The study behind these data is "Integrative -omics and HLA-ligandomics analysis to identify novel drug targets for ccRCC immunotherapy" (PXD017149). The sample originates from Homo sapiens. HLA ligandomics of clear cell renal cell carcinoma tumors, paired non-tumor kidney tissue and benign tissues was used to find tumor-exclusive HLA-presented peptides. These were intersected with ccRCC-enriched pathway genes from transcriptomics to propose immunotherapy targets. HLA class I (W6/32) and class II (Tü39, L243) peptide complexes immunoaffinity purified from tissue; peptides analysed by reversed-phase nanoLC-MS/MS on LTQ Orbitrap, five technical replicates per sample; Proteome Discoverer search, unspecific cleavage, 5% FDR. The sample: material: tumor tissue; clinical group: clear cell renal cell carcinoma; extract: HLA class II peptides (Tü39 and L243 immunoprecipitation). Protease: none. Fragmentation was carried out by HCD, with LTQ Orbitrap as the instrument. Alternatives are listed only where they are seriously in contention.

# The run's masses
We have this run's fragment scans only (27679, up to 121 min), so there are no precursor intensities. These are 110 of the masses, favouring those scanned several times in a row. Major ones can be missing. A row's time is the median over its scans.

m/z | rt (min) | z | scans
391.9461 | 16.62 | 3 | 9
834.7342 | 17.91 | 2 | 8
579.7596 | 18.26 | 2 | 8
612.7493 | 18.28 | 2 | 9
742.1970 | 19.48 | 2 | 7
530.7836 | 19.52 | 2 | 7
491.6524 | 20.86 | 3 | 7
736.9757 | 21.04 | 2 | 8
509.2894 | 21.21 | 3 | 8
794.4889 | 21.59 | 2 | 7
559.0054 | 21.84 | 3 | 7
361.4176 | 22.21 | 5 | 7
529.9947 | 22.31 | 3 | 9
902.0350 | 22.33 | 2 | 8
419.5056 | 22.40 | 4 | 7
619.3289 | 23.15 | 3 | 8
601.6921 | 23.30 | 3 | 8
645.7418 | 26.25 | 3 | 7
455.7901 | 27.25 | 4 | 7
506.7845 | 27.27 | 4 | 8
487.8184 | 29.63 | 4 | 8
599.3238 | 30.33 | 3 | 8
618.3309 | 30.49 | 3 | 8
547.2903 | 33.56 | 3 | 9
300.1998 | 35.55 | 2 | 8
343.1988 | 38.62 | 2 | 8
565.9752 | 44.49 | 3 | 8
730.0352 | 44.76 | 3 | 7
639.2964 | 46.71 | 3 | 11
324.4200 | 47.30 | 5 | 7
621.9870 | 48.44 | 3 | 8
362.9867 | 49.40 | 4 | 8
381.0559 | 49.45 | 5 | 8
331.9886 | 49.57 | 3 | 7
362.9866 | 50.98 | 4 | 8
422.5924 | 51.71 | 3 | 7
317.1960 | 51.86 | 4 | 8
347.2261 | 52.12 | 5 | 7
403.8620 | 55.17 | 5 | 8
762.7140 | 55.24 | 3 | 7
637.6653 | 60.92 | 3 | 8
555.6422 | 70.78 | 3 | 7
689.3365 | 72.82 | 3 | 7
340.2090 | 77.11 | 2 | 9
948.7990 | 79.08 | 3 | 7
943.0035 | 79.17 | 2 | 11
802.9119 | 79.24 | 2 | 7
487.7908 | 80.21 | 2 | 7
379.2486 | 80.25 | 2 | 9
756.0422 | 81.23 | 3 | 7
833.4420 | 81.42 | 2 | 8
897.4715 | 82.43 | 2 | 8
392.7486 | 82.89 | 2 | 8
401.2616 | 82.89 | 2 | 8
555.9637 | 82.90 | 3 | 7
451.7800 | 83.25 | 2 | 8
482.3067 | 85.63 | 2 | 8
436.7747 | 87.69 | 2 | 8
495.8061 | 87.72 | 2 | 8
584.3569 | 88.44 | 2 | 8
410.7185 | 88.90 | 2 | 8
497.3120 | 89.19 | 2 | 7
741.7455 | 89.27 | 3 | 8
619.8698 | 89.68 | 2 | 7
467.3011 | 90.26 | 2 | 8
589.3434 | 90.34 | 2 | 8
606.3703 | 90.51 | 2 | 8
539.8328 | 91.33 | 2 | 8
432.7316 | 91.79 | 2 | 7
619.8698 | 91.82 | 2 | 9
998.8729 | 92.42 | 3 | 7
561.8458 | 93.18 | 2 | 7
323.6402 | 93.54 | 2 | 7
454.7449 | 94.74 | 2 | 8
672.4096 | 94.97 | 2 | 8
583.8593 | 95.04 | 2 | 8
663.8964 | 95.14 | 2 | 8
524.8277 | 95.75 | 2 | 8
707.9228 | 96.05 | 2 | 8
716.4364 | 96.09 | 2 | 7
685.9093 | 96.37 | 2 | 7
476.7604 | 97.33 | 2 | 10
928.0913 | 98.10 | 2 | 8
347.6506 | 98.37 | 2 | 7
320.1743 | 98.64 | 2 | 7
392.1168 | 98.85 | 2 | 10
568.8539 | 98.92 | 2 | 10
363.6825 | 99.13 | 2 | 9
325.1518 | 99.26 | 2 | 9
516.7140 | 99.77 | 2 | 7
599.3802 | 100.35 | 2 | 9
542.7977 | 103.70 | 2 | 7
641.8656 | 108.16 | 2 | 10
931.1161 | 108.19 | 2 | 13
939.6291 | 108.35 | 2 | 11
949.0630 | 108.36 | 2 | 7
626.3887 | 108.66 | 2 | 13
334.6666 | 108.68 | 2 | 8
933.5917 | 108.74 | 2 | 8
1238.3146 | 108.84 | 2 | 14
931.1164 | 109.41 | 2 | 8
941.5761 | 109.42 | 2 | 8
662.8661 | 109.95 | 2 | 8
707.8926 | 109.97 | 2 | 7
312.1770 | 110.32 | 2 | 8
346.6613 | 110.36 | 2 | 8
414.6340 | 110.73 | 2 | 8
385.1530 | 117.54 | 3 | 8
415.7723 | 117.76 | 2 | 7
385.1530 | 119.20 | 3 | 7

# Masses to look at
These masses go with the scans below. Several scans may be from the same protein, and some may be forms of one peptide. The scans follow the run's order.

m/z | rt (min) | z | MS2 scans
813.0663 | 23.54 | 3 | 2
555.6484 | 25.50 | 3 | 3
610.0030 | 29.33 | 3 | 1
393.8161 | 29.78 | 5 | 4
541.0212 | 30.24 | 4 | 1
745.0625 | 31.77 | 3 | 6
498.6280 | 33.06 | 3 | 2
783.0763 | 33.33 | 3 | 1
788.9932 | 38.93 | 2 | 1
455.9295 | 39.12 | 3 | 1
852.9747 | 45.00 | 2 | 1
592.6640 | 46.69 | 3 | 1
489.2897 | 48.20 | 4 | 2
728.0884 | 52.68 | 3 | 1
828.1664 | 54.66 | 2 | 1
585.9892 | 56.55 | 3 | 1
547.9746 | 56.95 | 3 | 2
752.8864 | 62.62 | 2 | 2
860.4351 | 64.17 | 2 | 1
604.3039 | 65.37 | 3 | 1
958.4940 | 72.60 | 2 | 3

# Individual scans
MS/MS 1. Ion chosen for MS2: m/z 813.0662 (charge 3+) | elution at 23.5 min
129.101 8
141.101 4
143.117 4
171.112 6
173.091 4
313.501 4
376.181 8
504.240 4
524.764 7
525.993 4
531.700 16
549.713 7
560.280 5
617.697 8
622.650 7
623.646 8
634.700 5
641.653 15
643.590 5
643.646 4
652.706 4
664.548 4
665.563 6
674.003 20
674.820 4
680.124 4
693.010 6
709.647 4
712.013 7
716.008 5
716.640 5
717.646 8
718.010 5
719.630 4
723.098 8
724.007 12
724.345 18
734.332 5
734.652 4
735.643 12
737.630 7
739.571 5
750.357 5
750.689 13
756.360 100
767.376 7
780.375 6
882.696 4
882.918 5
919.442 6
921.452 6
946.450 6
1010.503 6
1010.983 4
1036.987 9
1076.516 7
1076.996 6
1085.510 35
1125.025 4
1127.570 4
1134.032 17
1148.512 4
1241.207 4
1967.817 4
Candidate peptides: not identified

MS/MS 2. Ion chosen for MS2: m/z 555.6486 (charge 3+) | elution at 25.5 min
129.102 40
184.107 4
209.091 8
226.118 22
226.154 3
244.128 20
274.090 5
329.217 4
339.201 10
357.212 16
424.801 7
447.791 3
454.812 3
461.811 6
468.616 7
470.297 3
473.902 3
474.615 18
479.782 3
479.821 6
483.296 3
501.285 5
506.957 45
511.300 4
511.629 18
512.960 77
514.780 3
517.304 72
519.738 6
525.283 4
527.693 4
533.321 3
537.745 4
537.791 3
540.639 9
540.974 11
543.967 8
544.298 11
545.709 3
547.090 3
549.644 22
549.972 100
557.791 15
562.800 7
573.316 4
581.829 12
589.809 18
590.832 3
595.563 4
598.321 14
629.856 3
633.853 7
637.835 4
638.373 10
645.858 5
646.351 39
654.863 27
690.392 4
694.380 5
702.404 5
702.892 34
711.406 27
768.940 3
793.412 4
Candidate peptides:
#1 DKILAHSRIRGRDQ (prob. 0.90)
Source protein: Periostin (POSTN, Q15063)
Fragment ions: 226.12 b2-H2O, 244.13 b2, 329.22 a3, 339.20 b3-H2O, 357.21 b3, 470.30 b4, 517.30 y13^3, 549.64 parent-H2O^3, 549.97 parent-NH3^3, 562.80 y9^2, 589.81 y10-NH3^2, 598.32 y10^2, 645.86 y11-H2O^2, 646.35 y11-NH3^2, 654.86 y11^2, 702.40 y12-H2O^2, 702.89 y12-NH3^2, 711.41 y12^2

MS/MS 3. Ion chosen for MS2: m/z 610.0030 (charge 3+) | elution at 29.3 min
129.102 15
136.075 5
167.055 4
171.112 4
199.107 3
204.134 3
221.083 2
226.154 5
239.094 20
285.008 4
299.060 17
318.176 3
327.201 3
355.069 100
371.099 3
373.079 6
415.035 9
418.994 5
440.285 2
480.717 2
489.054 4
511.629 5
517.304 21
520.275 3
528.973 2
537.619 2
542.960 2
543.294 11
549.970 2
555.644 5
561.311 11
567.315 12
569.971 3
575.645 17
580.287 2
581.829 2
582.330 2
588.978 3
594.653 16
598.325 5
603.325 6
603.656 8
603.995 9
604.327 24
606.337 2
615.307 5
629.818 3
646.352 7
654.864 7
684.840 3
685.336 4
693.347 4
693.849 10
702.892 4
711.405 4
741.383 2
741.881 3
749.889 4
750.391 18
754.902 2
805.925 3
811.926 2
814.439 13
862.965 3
Relative to scan 2, the neutral mass is about 163.06 Da heavier. Recurring here: scan 2's y10^2, y11^2, y12^2 and y13^3. Shifted by that mass: scan 2's b3 to 520.28 (b4 here).
Candidate peptides:
#1 YDKILAHSRIRGRDQ (prob. 0.60)
Source protein: Periostin (POSTN, Q15063), if the peptide is right
Fragment ions: 136.08 immonium Y, 517.30 y13^3, 520.28 b4, 555.64 y14^3, 598.33 y10^2, 604.00 parent-H2O^3, 604.33 parent-NH3^3, 646.35 y11-NH3^2, 654.86 y11^2, 702.89 y12-NH3^2, 711.41 y12^2

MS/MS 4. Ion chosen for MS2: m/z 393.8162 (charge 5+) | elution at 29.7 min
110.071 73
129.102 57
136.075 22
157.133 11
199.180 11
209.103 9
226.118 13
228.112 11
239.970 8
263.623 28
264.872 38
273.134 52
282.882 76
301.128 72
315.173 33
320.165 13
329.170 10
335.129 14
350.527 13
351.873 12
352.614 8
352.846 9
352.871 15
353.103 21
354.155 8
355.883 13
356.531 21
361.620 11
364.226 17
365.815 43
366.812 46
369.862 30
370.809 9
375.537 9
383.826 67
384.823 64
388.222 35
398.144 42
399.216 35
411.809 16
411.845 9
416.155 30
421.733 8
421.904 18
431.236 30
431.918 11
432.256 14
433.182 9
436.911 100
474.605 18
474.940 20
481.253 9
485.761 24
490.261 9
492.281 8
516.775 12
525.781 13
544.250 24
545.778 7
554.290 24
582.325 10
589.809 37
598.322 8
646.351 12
Candidate peptides:
#1 HYDKILAHSRIRGRDQ (prob. 0.90)
Source protein: Periostin (POSTN, Q15063)
Fragment ions: 110.07 immonium H, 136.08 immonium Y, 209.10 internal-AH, 263.62 b4-H2O^2, 273.13 a2, 301.13 b2, 320.17 b5-H2O^2, 329.17 b5^2, 375.54 y9^3, 398.14 b3-H2O, 399.22 y10^3, 416.16 b3, 436.91 y11^3, 474.61 y12^3, 474.94 y12^3 isotope, 485.76 y8-NH3^2, 544.25 b4, 554.29 y9-NH3^2, 589.81 y10-NH3^2, 598.32 y10^2, 646.35 y11-NH3^2

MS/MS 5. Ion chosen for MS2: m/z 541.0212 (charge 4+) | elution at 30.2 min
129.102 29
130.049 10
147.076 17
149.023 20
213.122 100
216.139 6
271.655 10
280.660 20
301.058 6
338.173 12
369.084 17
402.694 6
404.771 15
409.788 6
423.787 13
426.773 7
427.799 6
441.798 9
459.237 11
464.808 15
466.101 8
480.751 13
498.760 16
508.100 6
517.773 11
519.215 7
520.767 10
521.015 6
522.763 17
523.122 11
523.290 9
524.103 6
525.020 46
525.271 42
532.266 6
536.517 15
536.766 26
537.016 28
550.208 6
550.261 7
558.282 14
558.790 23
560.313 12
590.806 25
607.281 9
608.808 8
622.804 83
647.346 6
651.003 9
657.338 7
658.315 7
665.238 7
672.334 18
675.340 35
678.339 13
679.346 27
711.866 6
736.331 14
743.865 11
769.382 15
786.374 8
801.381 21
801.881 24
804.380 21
Candidate peptides:
#1 VRQVREM(ox)EAELEDERKQ (prob. 0.99)
Source protein: Myosin-9 (MYH9, P35579)
Fragment ions: 130.05 y1-NH3, 147.08 y1, 216.14 y3^2, 271.66 y4-H2O^2, 280.66 y4^2, 338.17 y5^2, 402.69 y6^2, 459.24 y7^2, 522.76 b8^2, 525.02 parent-CH4SO^4, 525.27 parent-CH4SO^4 isotope, 536.52 parent-H2O^4, 536.77 parent-NH3^4, 537.02 parent-NH3^4 isotope, 558.28 b9^2, 560.31 y4, 622.80 b10^2, 658.32 y5-NH3, 672.33 b16^3, 675.34 y5, 679.35 b11^2, 743.87 b12^2, 786.37 y6-H2O, 801.38 b13^2, 801.88 b13^2 isotope, 804.38 y6

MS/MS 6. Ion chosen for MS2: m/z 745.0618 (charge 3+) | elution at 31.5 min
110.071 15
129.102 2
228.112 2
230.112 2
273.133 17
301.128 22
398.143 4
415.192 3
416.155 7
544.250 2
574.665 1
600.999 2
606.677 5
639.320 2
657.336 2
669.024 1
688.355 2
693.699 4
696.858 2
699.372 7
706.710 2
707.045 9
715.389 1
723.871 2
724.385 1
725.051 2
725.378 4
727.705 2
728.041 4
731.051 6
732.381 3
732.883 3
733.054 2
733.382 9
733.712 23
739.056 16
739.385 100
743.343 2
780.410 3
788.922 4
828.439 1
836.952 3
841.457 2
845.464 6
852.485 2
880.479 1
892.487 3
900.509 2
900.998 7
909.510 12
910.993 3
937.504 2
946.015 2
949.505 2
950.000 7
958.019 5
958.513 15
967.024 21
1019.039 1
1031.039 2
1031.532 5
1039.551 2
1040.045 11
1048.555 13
Against scan 4, the neutral mass is about 268.12 Da heavier. Shared peaks include scan 4's b2, b3 and b4. Shifted by that mass, divided by the ion's charge: that scan's y10^2 to 732.38 (y13^2 here).
Candidate peptides:
#1 HYDKILAHSRIRGRDQGPN (prob. 0.99)
Source protein: Periostin (POSTN, Q15063)
Fragment ions: 110.07 immonium H, 230.11 y2, 273.13 a2, 301.13 b2, 398.14 b3-H2O, 415.19 y4, 416.16 b3, 544.25 b4, 606.68 y16^3, 639.32 b5-H2O, 657.34 b5, 688.36 y12-NH3^2, 696.86 y12^2, 699.37 y18^3, 723.87 y13-NH3^2, 732.38 y13^2, 732.88 y13^2 isotope, 739.06 parent-H2O^3, 739.39 parent-NH3^3, 743.34 y7, 780.41 y14-NH3^2, 788.92 y14^2, 836.95 y15-NH3^2, 841.46 b7, 845.46 y15^2, 852.49 b14^2, 900.51 y16-H2O^2, 909.51 y16^2, 958.02 y17-H2O^2, 958.51 y17-NH3^2, 967.02 y17^2, 1039.55 y18-H2O^2, 1040.05 y18-NH3^2, 1048.56 y18^2

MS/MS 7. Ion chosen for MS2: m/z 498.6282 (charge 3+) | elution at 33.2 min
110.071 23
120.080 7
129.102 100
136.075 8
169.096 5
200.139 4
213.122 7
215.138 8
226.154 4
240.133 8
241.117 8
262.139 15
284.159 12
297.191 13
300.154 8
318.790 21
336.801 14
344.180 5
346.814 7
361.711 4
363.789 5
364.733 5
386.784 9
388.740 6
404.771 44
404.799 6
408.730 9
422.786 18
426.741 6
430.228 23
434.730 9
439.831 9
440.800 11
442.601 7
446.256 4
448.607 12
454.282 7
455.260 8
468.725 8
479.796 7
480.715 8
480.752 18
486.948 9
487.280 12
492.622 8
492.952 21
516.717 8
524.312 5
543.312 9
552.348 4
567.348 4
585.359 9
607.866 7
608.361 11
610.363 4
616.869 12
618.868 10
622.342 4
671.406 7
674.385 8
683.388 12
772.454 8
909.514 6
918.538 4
Candidate peptides:
#1 KEITIHTKLPAKD (prob. 0.99)
Source protein: Podocalyxin (PODXL, O00592)
Fragment ions: 110.07 immonium H, 240.13 b2-H2O, 241.12 b2-NH3, 262.14 y2, 297.19 internal-PAK, 344.18 internal-EIT, 361.71 b6^2, 430.23 y4, 446.26 y8-H2O^2, 455.26 y8^2, 492.62 parent-H2O^3, 492.95 parent-NH3^3, 524.31 b9-NH3^2, 543.31 y5, 567.35 b5-H2O, 585.36 b5, 607.87 b11-H2O^2, 608.36 b11-NH3^2, 616.87 b11^2, 618.87 y11^2, 671.41 y6, 674.39 y12-H2O^2, 683.39 y12^2, 772.45 y7, 909.51 y8

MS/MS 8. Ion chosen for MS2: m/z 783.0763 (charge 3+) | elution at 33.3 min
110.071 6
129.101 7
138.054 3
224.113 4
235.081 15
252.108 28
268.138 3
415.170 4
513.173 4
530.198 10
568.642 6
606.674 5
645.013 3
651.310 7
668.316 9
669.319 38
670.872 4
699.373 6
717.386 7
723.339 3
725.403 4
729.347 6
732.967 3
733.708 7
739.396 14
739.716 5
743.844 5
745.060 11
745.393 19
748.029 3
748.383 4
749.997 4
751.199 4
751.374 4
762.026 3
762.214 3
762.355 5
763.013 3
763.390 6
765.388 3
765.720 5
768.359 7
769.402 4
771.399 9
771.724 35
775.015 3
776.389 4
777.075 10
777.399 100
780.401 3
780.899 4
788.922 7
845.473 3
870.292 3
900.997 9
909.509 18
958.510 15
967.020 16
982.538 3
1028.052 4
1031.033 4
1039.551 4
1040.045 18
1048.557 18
Compared with scan 6, the neutral mass is about 114.04 Da heavier. The peaks in common include that scan's y14^2, y15^2, y18^2 and y18^3. Moved by the same mass, divided by the ion's charge: that scan's b2 to 415.17 (b3 here), b3 to 530.20 (b4 here), b14^2 to 909.51 (b15^2 here).
Candidate peptides:
#1 NHYDKILAHSRIRGRDQGPN (prob. 0.90)
Source protein: Periostin (POSTN, Q15063)
Fragment ions: 110.07 immonium H, 224.11 a2, 235.08 b2-NH3, 252.11 b2, 415.17 b3, 513.17 b4-NH3, 530.20 b4, 668.32 y6-H2O, 699.37 y18^3, 745.06 y19^3, 745.39 y19^3 isotope, 777.08 parent-H2O^3, 777.40 parent-NH3^3, 780.40 y14-NH3^2, 780.90 y14-NH3^2 isotope, 788.92 y14^2, 845.47 y15^2, 901.00 b15-NH3^2, 909.51 b15^2, 958.51 b16-NH3^2, 967.02 b16^2, 1031.03 b17^2, 1039.55 y18-H2O^2, 1040.05 y18-NH3^2, 1048.56 y18^2

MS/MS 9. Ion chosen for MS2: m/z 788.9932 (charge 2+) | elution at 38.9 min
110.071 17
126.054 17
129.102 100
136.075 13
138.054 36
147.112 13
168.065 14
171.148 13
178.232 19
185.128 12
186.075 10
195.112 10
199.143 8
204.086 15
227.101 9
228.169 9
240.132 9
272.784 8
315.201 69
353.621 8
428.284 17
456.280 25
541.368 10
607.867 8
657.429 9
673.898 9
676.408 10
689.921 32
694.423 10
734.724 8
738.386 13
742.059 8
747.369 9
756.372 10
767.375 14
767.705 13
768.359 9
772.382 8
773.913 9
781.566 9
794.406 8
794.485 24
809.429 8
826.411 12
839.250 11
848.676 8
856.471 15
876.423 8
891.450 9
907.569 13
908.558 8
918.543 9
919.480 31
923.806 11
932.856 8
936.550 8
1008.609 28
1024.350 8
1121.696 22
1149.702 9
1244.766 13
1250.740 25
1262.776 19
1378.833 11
Candidate peptides:
#1 VVKEITIHTKLPAK (prob. 0.99)
Source protein: Podocalyxin (PODXL, O00592)
Fragment ions: 110.07 immonium H, 129.10 y1-H2O, 147.11 y1, 171.15 a2, 199.14 b2, 315.20 y3, 428.28 y4, 456.28 b4, 657.43 y6, 689.92 y12^2, 794.49 y7, 907.57 y8, 1008.61 y9, 1121.70 y10, 1149.70 b10, 1244.77 b11-H2O, 1250.74 y11, 1262.78 b11, 1378.83 y12

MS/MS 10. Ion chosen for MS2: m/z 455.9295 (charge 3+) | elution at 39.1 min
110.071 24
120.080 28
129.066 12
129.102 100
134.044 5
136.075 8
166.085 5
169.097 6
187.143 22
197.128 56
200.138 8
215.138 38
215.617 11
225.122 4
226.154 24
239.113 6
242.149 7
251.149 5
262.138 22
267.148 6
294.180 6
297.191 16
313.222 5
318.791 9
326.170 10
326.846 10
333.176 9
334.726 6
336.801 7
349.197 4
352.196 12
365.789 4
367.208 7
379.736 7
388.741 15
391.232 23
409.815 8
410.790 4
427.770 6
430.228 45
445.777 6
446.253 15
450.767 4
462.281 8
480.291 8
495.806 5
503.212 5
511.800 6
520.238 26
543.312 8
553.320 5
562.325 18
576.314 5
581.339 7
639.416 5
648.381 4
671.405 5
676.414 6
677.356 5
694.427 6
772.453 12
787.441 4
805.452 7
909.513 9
Against scan 7, this peptide measures about 128.10 Da lighter. Recurring here: scan 7's y2, y4, y5, y6, y7 and y8.
Candidate peptides:
#1 EITIHTKLPAKD (prob. 0.99)
Source protein: Podocalyxin (PODXL, O00592)
Fragment ions: 110.07 immonium H, 134.04 y1, 215.14 a2, 215.62 y4^2, 225.12 b2-H2O, 262.14 y2, 297.19 internal-PAK, 326.17 b3-H2O, 333.18 y3, 349.20 internal-HTK-H2O, 352.20 internal-TIH, 367.21 internal-HTK, 430.23 y4, 446.25 y8-H2O^2, 480.29 internal-IHTK, 511.80 y9^2, 543.31 y5, 553.32 y10-H2O^2, 562.33 y10^2, 576.31 b5-H2O, 671.41 y6, 677.36 b6-H2O, 772.45 y7, 805.45 b7-H2O, 909.51 y8

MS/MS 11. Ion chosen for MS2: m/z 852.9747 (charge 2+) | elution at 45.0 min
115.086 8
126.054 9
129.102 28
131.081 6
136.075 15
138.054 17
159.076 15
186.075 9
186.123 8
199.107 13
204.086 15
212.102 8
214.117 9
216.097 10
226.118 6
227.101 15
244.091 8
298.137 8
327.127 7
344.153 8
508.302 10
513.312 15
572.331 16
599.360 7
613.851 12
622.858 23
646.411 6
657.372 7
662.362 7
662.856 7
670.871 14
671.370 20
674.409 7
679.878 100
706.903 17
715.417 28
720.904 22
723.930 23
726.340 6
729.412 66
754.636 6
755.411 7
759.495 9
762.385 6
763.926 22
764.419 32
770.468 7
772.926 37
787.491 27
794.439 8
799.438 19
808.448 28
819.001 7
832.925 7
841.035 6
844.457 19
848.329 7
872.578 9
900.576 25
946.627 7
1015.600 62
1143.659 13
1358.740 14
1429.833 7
Candidate peptides:
#1 KKRNFILDQTNVSAA (prob. 0.99)
Source protein: Heterogeneous nuclear ribonucleoprotein U (HNRNPU, Q00839)
Fragment ions: 131.08 internal-SA-CO, 159.08 internal-SA, 186.12 internal-NV-CO, 214.12 internal-NV, 216.10 internal-TN, 244.09 internal-DQ, 344.15 internal-QTN, 508.30 b8^2, 572.33 b9^2, 613.85 b10-H2O^2, 622.86 b10^2, 646.41 a5, 657.37 b5-NH3, 670.87 b11-H2O^2, 671.37 b11-NH3^2, 674.41 b5, 679.88 b11^2, 720.90 b12-NH3^2, 729.41 b12^2, 759.50 a6, 763.93 b13-H2O^2, 764.42 b13-NH3^2, 770.47 b6-NH3, 772.93 b13^2, 787.49 b6, 799.44 b14-H2O^2, 808.45 b14^2, 844.46 parent-NH3^2, 872.58 a7, 900.58 b7, 1015.60 b8, 1143.66 b9, 1358.74 b11

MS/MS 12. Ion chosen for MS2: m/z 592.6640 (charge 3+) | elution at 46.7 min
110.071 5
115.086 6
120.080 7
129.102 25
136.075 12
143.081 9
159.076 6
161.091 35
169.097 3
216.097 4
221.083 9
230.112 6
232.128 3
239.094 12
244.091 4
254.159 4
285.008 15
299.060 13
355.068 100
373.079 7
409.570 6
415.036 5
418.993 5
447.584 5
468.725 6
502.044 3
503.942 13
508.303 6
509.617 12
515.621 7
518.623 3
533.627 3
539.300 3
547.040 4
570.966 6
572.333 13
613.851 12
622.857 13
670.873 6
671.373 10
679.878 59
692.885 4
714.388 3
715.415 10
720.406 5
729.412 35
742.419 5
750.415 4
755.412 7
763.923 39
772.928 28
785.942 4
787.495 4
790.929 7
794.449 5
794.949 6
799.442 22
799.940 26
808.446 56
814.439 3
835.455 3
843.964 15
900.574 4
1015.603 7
Against scan 11, the neutral mass is about 71.04 Da heavier. Shared peaks include scan 11's b8, b8^2, b9^2, b10^2, b11^2, b12^2, b13^2 and b14^2.
Candidate peptides:
#1 KKRNFILDQTNVSAAA (prob. 0.99)
Source protein: Heterogeneous nuclear ribonucleoprotein U (HNRNPU, Q00839)
Fragment ions: 120.08 immonium F, 129.10 b2^2, 143.08 y2-H2O, 159.08 internal-SA, 161.09 y2, 216.10 internal-TN, 230.11 internal-QT, 232.13 y3, 244.09 internal-DQ, 508.30 b8^2, 572.33 b9^2, 613.85 b10-H2O^2, 622.86 b10^2, 670.87 b11-H2O^2, 671.37 b11-H2O^2 isotope, 679.88 b11^2, 720.41 b12-H2O^2, 729.41 b12^2, 763.92 b13-H2O^2, 772.93 b13^2, 787.50 b6, 799.44 b14-H2O^2, 799.94 b14-NH3^2, 808.45 b14^2, 835.46 b15-NH3^2, 843.96 b15^2, 900.57 b7, 1015.60 b8

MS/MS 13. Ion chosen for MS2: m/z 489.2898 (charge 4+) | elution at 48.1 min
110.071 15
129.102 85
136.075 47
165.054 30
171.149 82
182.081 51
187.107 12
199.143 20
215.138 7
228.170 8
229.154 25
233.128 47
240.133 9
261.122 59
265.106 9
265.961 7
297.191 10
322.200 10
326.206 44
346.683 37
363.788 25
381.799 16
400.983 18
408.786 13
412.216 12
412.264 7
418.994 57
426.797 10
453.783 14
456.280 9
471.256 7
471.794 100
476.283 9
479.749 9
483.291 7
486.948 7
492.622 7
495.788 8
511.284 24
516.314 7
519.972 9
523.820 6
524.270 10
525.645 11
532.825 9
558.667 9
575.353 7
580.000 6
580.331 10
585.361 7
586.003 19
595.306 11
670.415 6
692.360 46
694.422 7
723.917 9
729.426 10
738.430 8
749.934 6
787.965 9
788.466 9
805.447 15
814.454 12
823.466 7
Against scan 9, this peptide measures about 377.16 Da heavier. Recurring here: that scan's b2 and b4. Moved by the same mass: scan 9's y1 to 524.27 (y4 here), y3 to 692.36 (y6 here), y4 to 805.45 (y7 here).
Candidate peptides:
#1 VVKEITIHTKLPAKDVY (prob. 0.99)
Source protein: Podocalyxin (PODXL, O00592)
Fragment ions: 110.07 immonium H, 136.08 immonium Y, 171.15 a2, 182.08 y1, 199.14 b2, 297.19 internal-PAK, 346.68 y6^2, 412.22 internal-PAKD, 456.28 b4, 511.28 internal-PAKDV, 524.27 y4, 558.67 b15^3, 575.35 b10^2, 586.00 y15^3, 595.31 y5, 670.42 b6, 692.36 y6, 749.93 y13^2, 805.45 y7, 814.45 y14^2

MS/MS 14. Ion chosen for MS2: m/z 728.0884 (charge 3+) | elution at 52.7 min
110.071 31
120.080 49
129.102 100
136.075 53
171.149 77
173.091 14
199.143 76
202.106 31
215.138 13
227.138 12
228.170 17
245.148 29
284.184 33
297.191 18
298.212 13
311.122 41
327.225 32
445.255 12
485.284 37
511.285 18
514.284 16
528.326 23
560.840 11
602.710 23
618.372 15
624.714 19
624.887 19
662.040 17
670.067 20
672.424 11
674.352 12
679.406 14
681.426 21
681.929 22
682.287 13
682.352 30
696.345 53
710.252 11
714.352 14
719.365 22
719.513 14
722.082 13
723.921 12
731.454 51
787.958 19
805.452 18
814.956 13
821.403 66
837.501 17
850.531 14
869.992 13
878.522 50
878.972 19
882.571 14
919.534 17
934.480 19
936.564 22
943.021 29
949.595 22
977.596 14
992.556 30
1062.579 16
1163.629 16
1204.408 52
Candidate peptides:
#1 VVVKEITIHTKLPAKDVYE (prob. 0.99)
Source protein: Podocalyxin (PODXL, O00592)
Fragment ions: 110.07 immonium H, 136.08 immonium Y, 171.15 a2, 199.14 b2, 297.19 internal-PAK, 298.21 b3, 311.12 y2, 511.29 internal-PAKDV, 560.84 b10^2, 624.89 b11^2, 662.04 y17^3, 672.42 b12-H2O^2, 674.35 internal-PAKDVY, 681.43 b12^2, 681.93 b12^2 isotope, 722.08 parent-H2O^3, 805.45 y14-H2O^2, 821.40 y7, 878.52 b16-NH3^2, 878.97 y15^2, 882.57 b8, 934.48 y8, 936.56 b17^2, 943.02 y16^2, 992.56 y17^2, 1062.58 y9, 1163.63 y10

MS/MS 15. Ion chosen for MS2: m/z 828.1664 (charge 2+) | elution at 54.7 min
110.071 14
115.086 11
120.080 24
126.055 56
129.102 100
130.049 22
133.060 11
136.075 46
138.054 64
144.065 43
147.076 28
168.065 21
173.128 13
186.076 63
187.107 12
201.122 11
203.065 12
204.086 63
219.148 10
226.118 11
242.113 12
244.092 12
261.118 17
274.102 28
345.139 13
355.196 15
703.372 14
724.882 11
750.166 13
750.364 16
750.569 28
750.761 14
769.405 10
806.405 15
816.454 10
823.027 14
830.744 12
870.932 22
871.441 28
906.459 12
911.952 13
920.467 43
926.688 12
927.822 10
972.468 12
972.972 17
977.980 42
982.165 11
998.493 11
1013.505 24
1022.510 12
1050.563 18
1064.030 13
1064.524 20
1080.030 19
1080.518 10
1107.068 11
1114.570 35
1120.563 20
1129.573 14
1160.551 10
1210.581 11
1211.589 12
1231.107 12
Candidate peptides: not identified

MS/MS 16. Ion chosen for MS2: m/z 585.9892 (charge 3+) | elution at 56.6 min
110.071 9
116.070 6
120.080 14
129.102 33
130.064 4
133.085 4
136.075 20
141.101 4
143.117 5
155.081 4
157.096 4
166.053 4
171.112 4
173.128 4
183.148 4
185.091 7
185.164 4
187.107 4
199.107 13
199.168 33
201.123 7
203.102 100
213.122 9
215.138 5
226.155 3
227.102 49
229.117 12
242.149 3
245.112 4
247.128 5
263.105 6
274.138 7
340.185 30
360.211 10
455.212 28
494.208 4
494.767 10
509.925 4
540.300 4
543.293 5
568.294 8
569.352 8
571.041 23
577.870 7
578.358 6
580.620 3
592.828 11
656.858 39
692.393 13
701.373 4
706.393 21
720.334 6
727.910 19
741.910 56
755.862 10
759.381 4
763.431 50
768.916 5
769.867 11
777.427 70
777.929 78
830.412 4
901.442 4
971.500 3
Candidate peptides:
#1 NRGIYLRDPVQVAAPS (prob. 0.90)
Source protein: Tripeptidyl-peptidase 2 (TPP2, P29144)
Fragment ions: 136.08 immonium Y, 185.09 y2-H2O, 203.10 y2, 242.15 internal-VAA, 274.14 y3, 494.77 b8^2, 543.29 b9^2, 592.83 b10^2, 656.86 b11^2, 706.39 b12^2, 741.91 b13^2, 768.92 b14-NH3^2, 777.43 b14^2, 777.93 b14^2 isotope, 971.50 b8-NH3

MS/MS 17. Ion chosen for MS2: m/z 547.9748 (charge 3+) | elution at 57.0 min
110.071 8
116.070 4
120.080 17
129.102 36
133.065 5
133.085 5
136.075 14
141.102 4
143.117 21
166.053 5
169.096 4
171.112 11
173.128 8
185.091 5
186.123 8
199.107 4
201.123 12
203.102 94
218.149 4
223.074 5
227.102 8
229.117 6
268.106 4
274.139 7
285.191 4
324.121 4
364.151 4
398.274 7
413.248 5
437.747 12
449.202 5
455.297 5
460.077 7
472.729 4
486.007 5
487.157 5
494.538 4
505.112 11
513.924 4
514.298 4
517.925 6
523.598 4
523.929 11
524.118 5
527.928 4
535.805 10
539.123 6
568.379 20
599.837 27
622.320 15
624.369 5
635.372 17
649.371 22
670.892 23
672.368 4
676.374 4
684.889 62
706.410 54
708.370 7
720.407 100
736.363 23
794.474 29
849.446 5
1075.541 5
Relative to scan 16, this peptide measures about 114.04 Da lighter. Recurring here: that scan's y2 and y3. Moved by the same mass, divided by the ion's charge: that scan's b8^2 to 437.75 (b7^2 here), b10^2 to 535.81 (b9^2 here), b11^2 to 599.84 (b10^2 here), b12^2 to 649.37 (b11^2 here), b13^2 to 684.89 (b12^2 here).
Candidate peptides:
#1 RGIYLRDPVQVAAPS (prob. 0.90)
Source protein: Tripeptidyl-peptidase 2 (TPP2, P29144)
Fragment ions: 136.08 immonium Y, 141.10 internal-AP-CO, 143.12 internal-GI-CO, 169.10 internal-AP, 171.11 internal-GI, 185.09 y2-H2O, 203.10 y2, 274.14 y3, 437.75 b7^2, 535.81 b9^2, 599.84 b10^2, 649.37 b11^2, 676.37 b12-NH3^2, 684.89 b12^2, 720.41 b13^2

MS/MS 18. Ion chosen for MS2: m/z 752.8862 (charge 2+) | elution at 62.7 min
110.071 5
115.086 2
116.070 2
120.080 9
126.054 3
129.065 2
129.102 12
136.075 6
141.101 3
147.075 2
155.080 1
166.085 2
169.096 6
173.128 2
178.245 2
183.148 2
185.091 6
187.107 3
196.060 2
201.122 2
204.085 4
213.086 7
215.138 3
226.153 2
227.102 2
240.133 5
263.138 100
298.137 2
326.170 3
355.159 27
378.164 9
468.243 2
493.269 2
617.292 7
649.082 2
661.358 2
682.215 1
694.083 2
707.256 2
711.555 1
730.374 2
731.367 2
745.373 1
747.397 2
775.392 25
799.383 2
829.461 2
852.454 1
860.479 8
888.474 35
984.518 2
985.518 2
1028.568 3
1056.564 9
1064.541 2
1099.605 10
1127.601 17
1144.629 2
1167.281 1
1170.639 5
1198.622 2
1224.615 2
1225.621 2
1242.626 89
Candidate peptides:
#1 LSSRTTELPAADPF (prob. 0.99)
Source protein: Uncharacterized protein FLJ45252 (Q6ZSR9)
Fragment ions: 120.08 immonium F, 141.10 internal-PA-CO, 166.09 y1, 169.10 internal-PA, 173.13 a2, 185.09 internal-DP-CO, 201.12 b2, 213.09 internal-DP, 240.13 internal-PAA, 263.14 y2, 355.16 internal-PAAD, 378.16 y3, 493.27 b9^2, 617.29 y6, 730.37 y7, 747.40 a7, 775.39 b7, 860.48 a8, 888.47 b8, 985.52 b9, 1028.57 a10, 1056.56 b10, 1099.61 a11, 1127.60 b11, 1224.62 b12-H2O, 1225.62 b12-H2O isotope, 1242.63 b12

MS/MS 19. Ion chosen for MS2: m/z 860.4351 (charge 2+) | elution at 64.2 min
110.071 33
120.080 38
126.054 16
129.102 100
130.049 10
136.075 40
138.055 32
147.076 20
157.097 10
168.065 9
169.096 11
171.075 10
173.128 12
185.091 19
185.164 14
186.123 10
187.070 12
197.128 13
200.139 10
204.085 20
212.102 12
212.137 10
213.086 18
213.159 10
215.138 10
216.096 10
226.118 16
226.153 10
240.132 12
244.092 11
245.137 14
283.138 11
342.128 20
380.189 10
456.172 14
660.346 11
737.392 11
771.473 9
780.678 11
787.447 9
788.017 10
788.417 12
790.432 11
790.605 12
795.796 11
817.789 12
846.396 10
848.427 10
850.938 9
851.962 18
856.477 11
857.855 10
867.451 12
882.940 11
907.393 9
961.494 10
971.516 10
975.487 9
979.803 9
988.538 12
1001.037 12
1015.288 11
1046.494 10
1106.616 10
Candidate peptides:
#1 DPENYLSIKTNIQGQ (prob. 0.90)
Source protein: Nidogen-2 (NID2, Q14112)
Fragment ions: 130.05 y1-NH3, 136.08 immonium Y, 147.08 y1, 185.09 a2, 187.07 y2-NH3, 213.09 b2, 342.13 b3, 456.17 b4, 788.42 y7, 971.52 y9-NH3, 988.54 y9

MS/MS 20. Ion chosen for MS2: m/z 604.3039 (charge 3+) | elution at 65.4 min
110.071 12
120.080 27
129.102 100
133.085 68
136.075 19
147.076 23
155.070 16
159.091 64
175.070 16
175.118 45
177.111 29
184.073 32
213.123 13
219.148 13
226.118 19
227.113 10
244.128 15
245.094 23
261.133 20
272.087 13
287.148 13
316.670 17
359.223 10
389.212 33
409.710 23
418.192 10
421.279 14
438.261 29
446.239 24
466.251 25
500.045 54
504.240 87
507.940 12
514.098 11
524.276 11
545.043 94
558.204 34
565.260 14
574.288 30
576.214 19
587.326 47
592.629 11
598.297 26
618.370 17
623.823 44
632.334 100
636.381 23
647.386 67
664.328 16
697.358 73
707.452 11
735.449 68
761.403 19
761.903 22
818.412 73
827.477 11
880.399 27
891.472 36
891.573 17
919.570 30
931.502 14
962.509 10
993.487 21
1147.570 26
Candidate peptides:
#1 SSDKFVSELWKDVDR (prob. 0.99)
Source protein: Myosin-9 (MYH9, P35579)
Fragment ions: 120.08 immonium F, 147.08 a2, 159.09 immonium W, 175.07 b2, 175.12 y1, 244.13 internal-DK, 272.09 b3-H2O, 316.67 y5^2, 389.21 y3, 409.71 y6^2, 418.19 b4, 466.25 y7^2, 504.24 y4, 507.94 y12^3, 565.26 b5, 574.29 y9^2, 598.30 parent-H2O^3, 623.82 y10^2, 632.33 y5, 664.33 b6, 697.36 y11^2, 761.40 y12^2, 761.90 y12^2 isotope, 818.41 y6, 880.40 b8, 931.50 y7, 993.49 b9, 1147.57 y9

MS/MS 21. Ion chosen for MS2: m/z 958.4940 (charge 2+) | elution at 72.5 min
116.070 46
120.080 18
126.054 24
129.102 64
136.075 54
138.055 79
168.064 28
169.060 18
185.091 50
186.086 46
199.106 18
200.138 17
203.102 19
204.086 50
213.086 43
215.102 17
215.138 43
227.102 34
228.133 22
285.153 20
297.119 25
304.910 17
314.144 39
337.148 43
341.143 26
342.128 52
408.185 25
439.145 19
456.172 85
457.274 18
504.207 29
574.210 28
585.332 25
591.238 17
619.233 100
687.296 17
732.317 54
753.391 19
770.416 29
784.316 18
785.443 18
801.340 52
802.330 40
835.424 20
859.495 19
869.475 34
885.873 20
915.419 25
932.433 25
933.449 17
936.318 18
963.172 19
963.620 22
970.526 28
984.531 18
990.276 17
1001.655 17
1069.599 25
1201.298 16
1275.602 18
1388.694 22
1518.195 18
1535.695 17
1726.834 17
Compared with scan 19, this peptide measures about 196.12 Da heavier. Shared peaks include scan 19's b2, b3 and b4.
Candidate peptides:
#1 DPENYLSIKTNIQGQVP (prob. 0.99)
Source protein: Nidogen-2 (NID2, Q14112)
Fragment ions: 116.07 y1, 136.08 immonium Y, 185.09 a2, 213.09 b2, 215.14 y2, 285.15 internal-GQV, 314.14 internal-QGQ, 341.14 internal-PEN, 342.13 b3, 439.15 b4-NH3, 456.17 b4, 457.27 internal-IKTN, 504.21 internal-PENY, 591.24 a5, 619.23 b5, 732.32 b6, 801.34 b7-H2O, 932.43 b8, 1388.69 b12

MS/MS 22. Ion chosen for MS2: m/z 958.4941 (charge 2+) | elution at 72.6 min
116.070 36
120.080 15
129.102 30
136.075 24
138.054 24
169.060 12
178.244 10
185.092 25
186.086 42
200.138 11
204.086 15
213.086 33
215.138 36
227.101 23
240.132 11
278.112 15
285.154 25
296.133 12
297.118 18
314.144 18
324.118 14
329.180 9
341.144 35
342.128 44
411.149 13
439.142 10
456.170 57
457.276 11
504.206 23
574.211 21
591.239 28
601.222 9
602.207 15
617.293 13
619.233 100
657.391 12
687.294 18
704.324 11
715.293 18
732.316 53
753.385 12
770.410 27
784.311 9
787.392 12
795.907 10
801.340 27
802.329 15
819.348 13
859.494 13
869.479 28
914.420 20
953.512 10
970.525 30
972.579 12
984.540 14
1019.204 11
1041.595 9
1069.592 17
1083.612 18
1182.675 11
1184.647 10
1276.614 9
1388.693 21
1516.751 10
The same precursor as scan 21 and at about the same time. The peaks in common include scan 21's b2, b3, b4, b5, b6, b12, y1 and y2.
Candidate peptides:
#1 DPENYLSIKTNIQGQVP (prob. 0.99)
Source protein: Nidogen-2 (NID2, Q14112)
Fragment ions: 116.07 y1, 136.08 immonium Y, 185.09 a2, 186.09 internal-QG, 213.09 b2, 215.14 y2, 227.10 internal-PE, 278.11 internal-NY, 285.15 internal-GQV, 314.14 internal-QGQ, 324.12 b3-H2O, 329.18 internal-TNI, 341.14 internal-PEN, 342.13 b3, 439.14 b4-NH3, 456.17 b4, 457.28 internal-IKTN, 504.21 internal-PENY, 591.24 a5, 601.22 b5-H2O, 602.21 b5-NH3, 617.29 internal-PENYL, 619.23 b5, 704.32 a6, 715.29 b6-NH3, 732.32 b6, 787.39 b14^2, 801.34 b7-H2O, 819.35 b7, 914.42 b8-H2O, 984.54 y9, 1184.65 y11, 1388.69 b12, 1516.75 b13

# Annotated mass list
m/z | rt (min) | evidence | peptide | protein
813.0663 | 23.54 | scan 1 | not assigned | -
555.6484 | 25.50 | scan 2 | DKILAHSRIRGRDQ | POSTN
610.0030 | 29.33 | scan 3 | YDKILAHSRIRGRDQ (uncertain) | POSTN, if the peptide is right
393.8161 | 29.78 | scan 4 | HYDKILAHSRIRGRDQ | POSTN
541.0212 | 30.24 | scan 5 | VRQVREM(ox)EAELEDERKQ | MYH9
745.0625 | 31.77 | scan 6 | HYDKILAHSRIRGRDQGPN | POSTN
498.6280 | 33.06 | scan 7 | KEITIHTKLPAKD | PODXL
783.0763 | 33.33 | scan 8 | NHYDKILAHSRIRGRDQGPN | POSTN
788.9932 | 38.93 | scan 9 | VVKEITIHTKLPAK | PODXL
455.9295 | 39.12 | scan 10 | EITIHTKLPAKD | PODXL
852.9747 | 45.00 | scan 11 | KKRNFILDQTNVSAA | HNRNPU
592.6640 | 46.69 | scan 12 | KKRNFILDQTNVSAAA | HNRNPU
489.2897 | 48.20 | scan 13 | VVKEITIHTKLPAKDVY | PODXL
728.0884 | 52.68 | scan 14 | VVVKEITIHTKLPAKDVYE | PODXL
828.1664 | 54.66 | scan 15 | not assigned | -
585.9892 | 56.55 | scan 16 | NRGIYLRDPVQVAAPS | TPP2
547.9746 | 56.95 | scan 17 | RGIYLRDPVQVAAPS | TPP2
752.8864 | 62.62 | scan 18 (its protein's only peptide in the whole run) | LSSRTTELPAADPF | Uncharacterized protein FLJ45252 (Q6ZSR9) (rests on one peptide)
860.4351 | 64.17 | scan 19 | DPENYLSIKTNIQGQ | NID2
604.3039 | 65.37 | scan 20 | SSDKFVSELWKDVDR | MYH9
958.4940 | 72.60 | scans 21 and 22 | DPENYLSIKTNIQGQVP | NID2

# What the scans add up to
- Scans 2, 4, 6 and 8: 4 peptides of Periostin (POSTN, Q15063). These scans cover residues 23-42 of its 836 residues. Scan 3 may belong here too.
- Scans 5 and 20: 2 peptides of Myosin-9 (MYH9, P35579). These scans cover residues 603-617 and 1588-1604 of its 1960 residues.
- Scans 7, 9, 10, 13 and 14: 5 peptides of Podocalyxin (PODXL, O00592). These scans cover residues 408-426 of its 558 residues.
- Scans 11 and 12: 2 peptides of Heterogeneous nuclear ribonucleoprotein U (HNRNPU, Q00839). These scans cover residues 573-588 of its 825 residues.
- Scans 16 and 17: 2 peptides of Tripeptidyl-peptidase 2 (TPP2, P29144). These scans cover residues 530-545 of its 1249 residues.
- Scans 19, 21 and 22: 2 peptides of Nidogen-2 (NID2, Q14112). These scans cover residues 637-653 of its 1375 residues.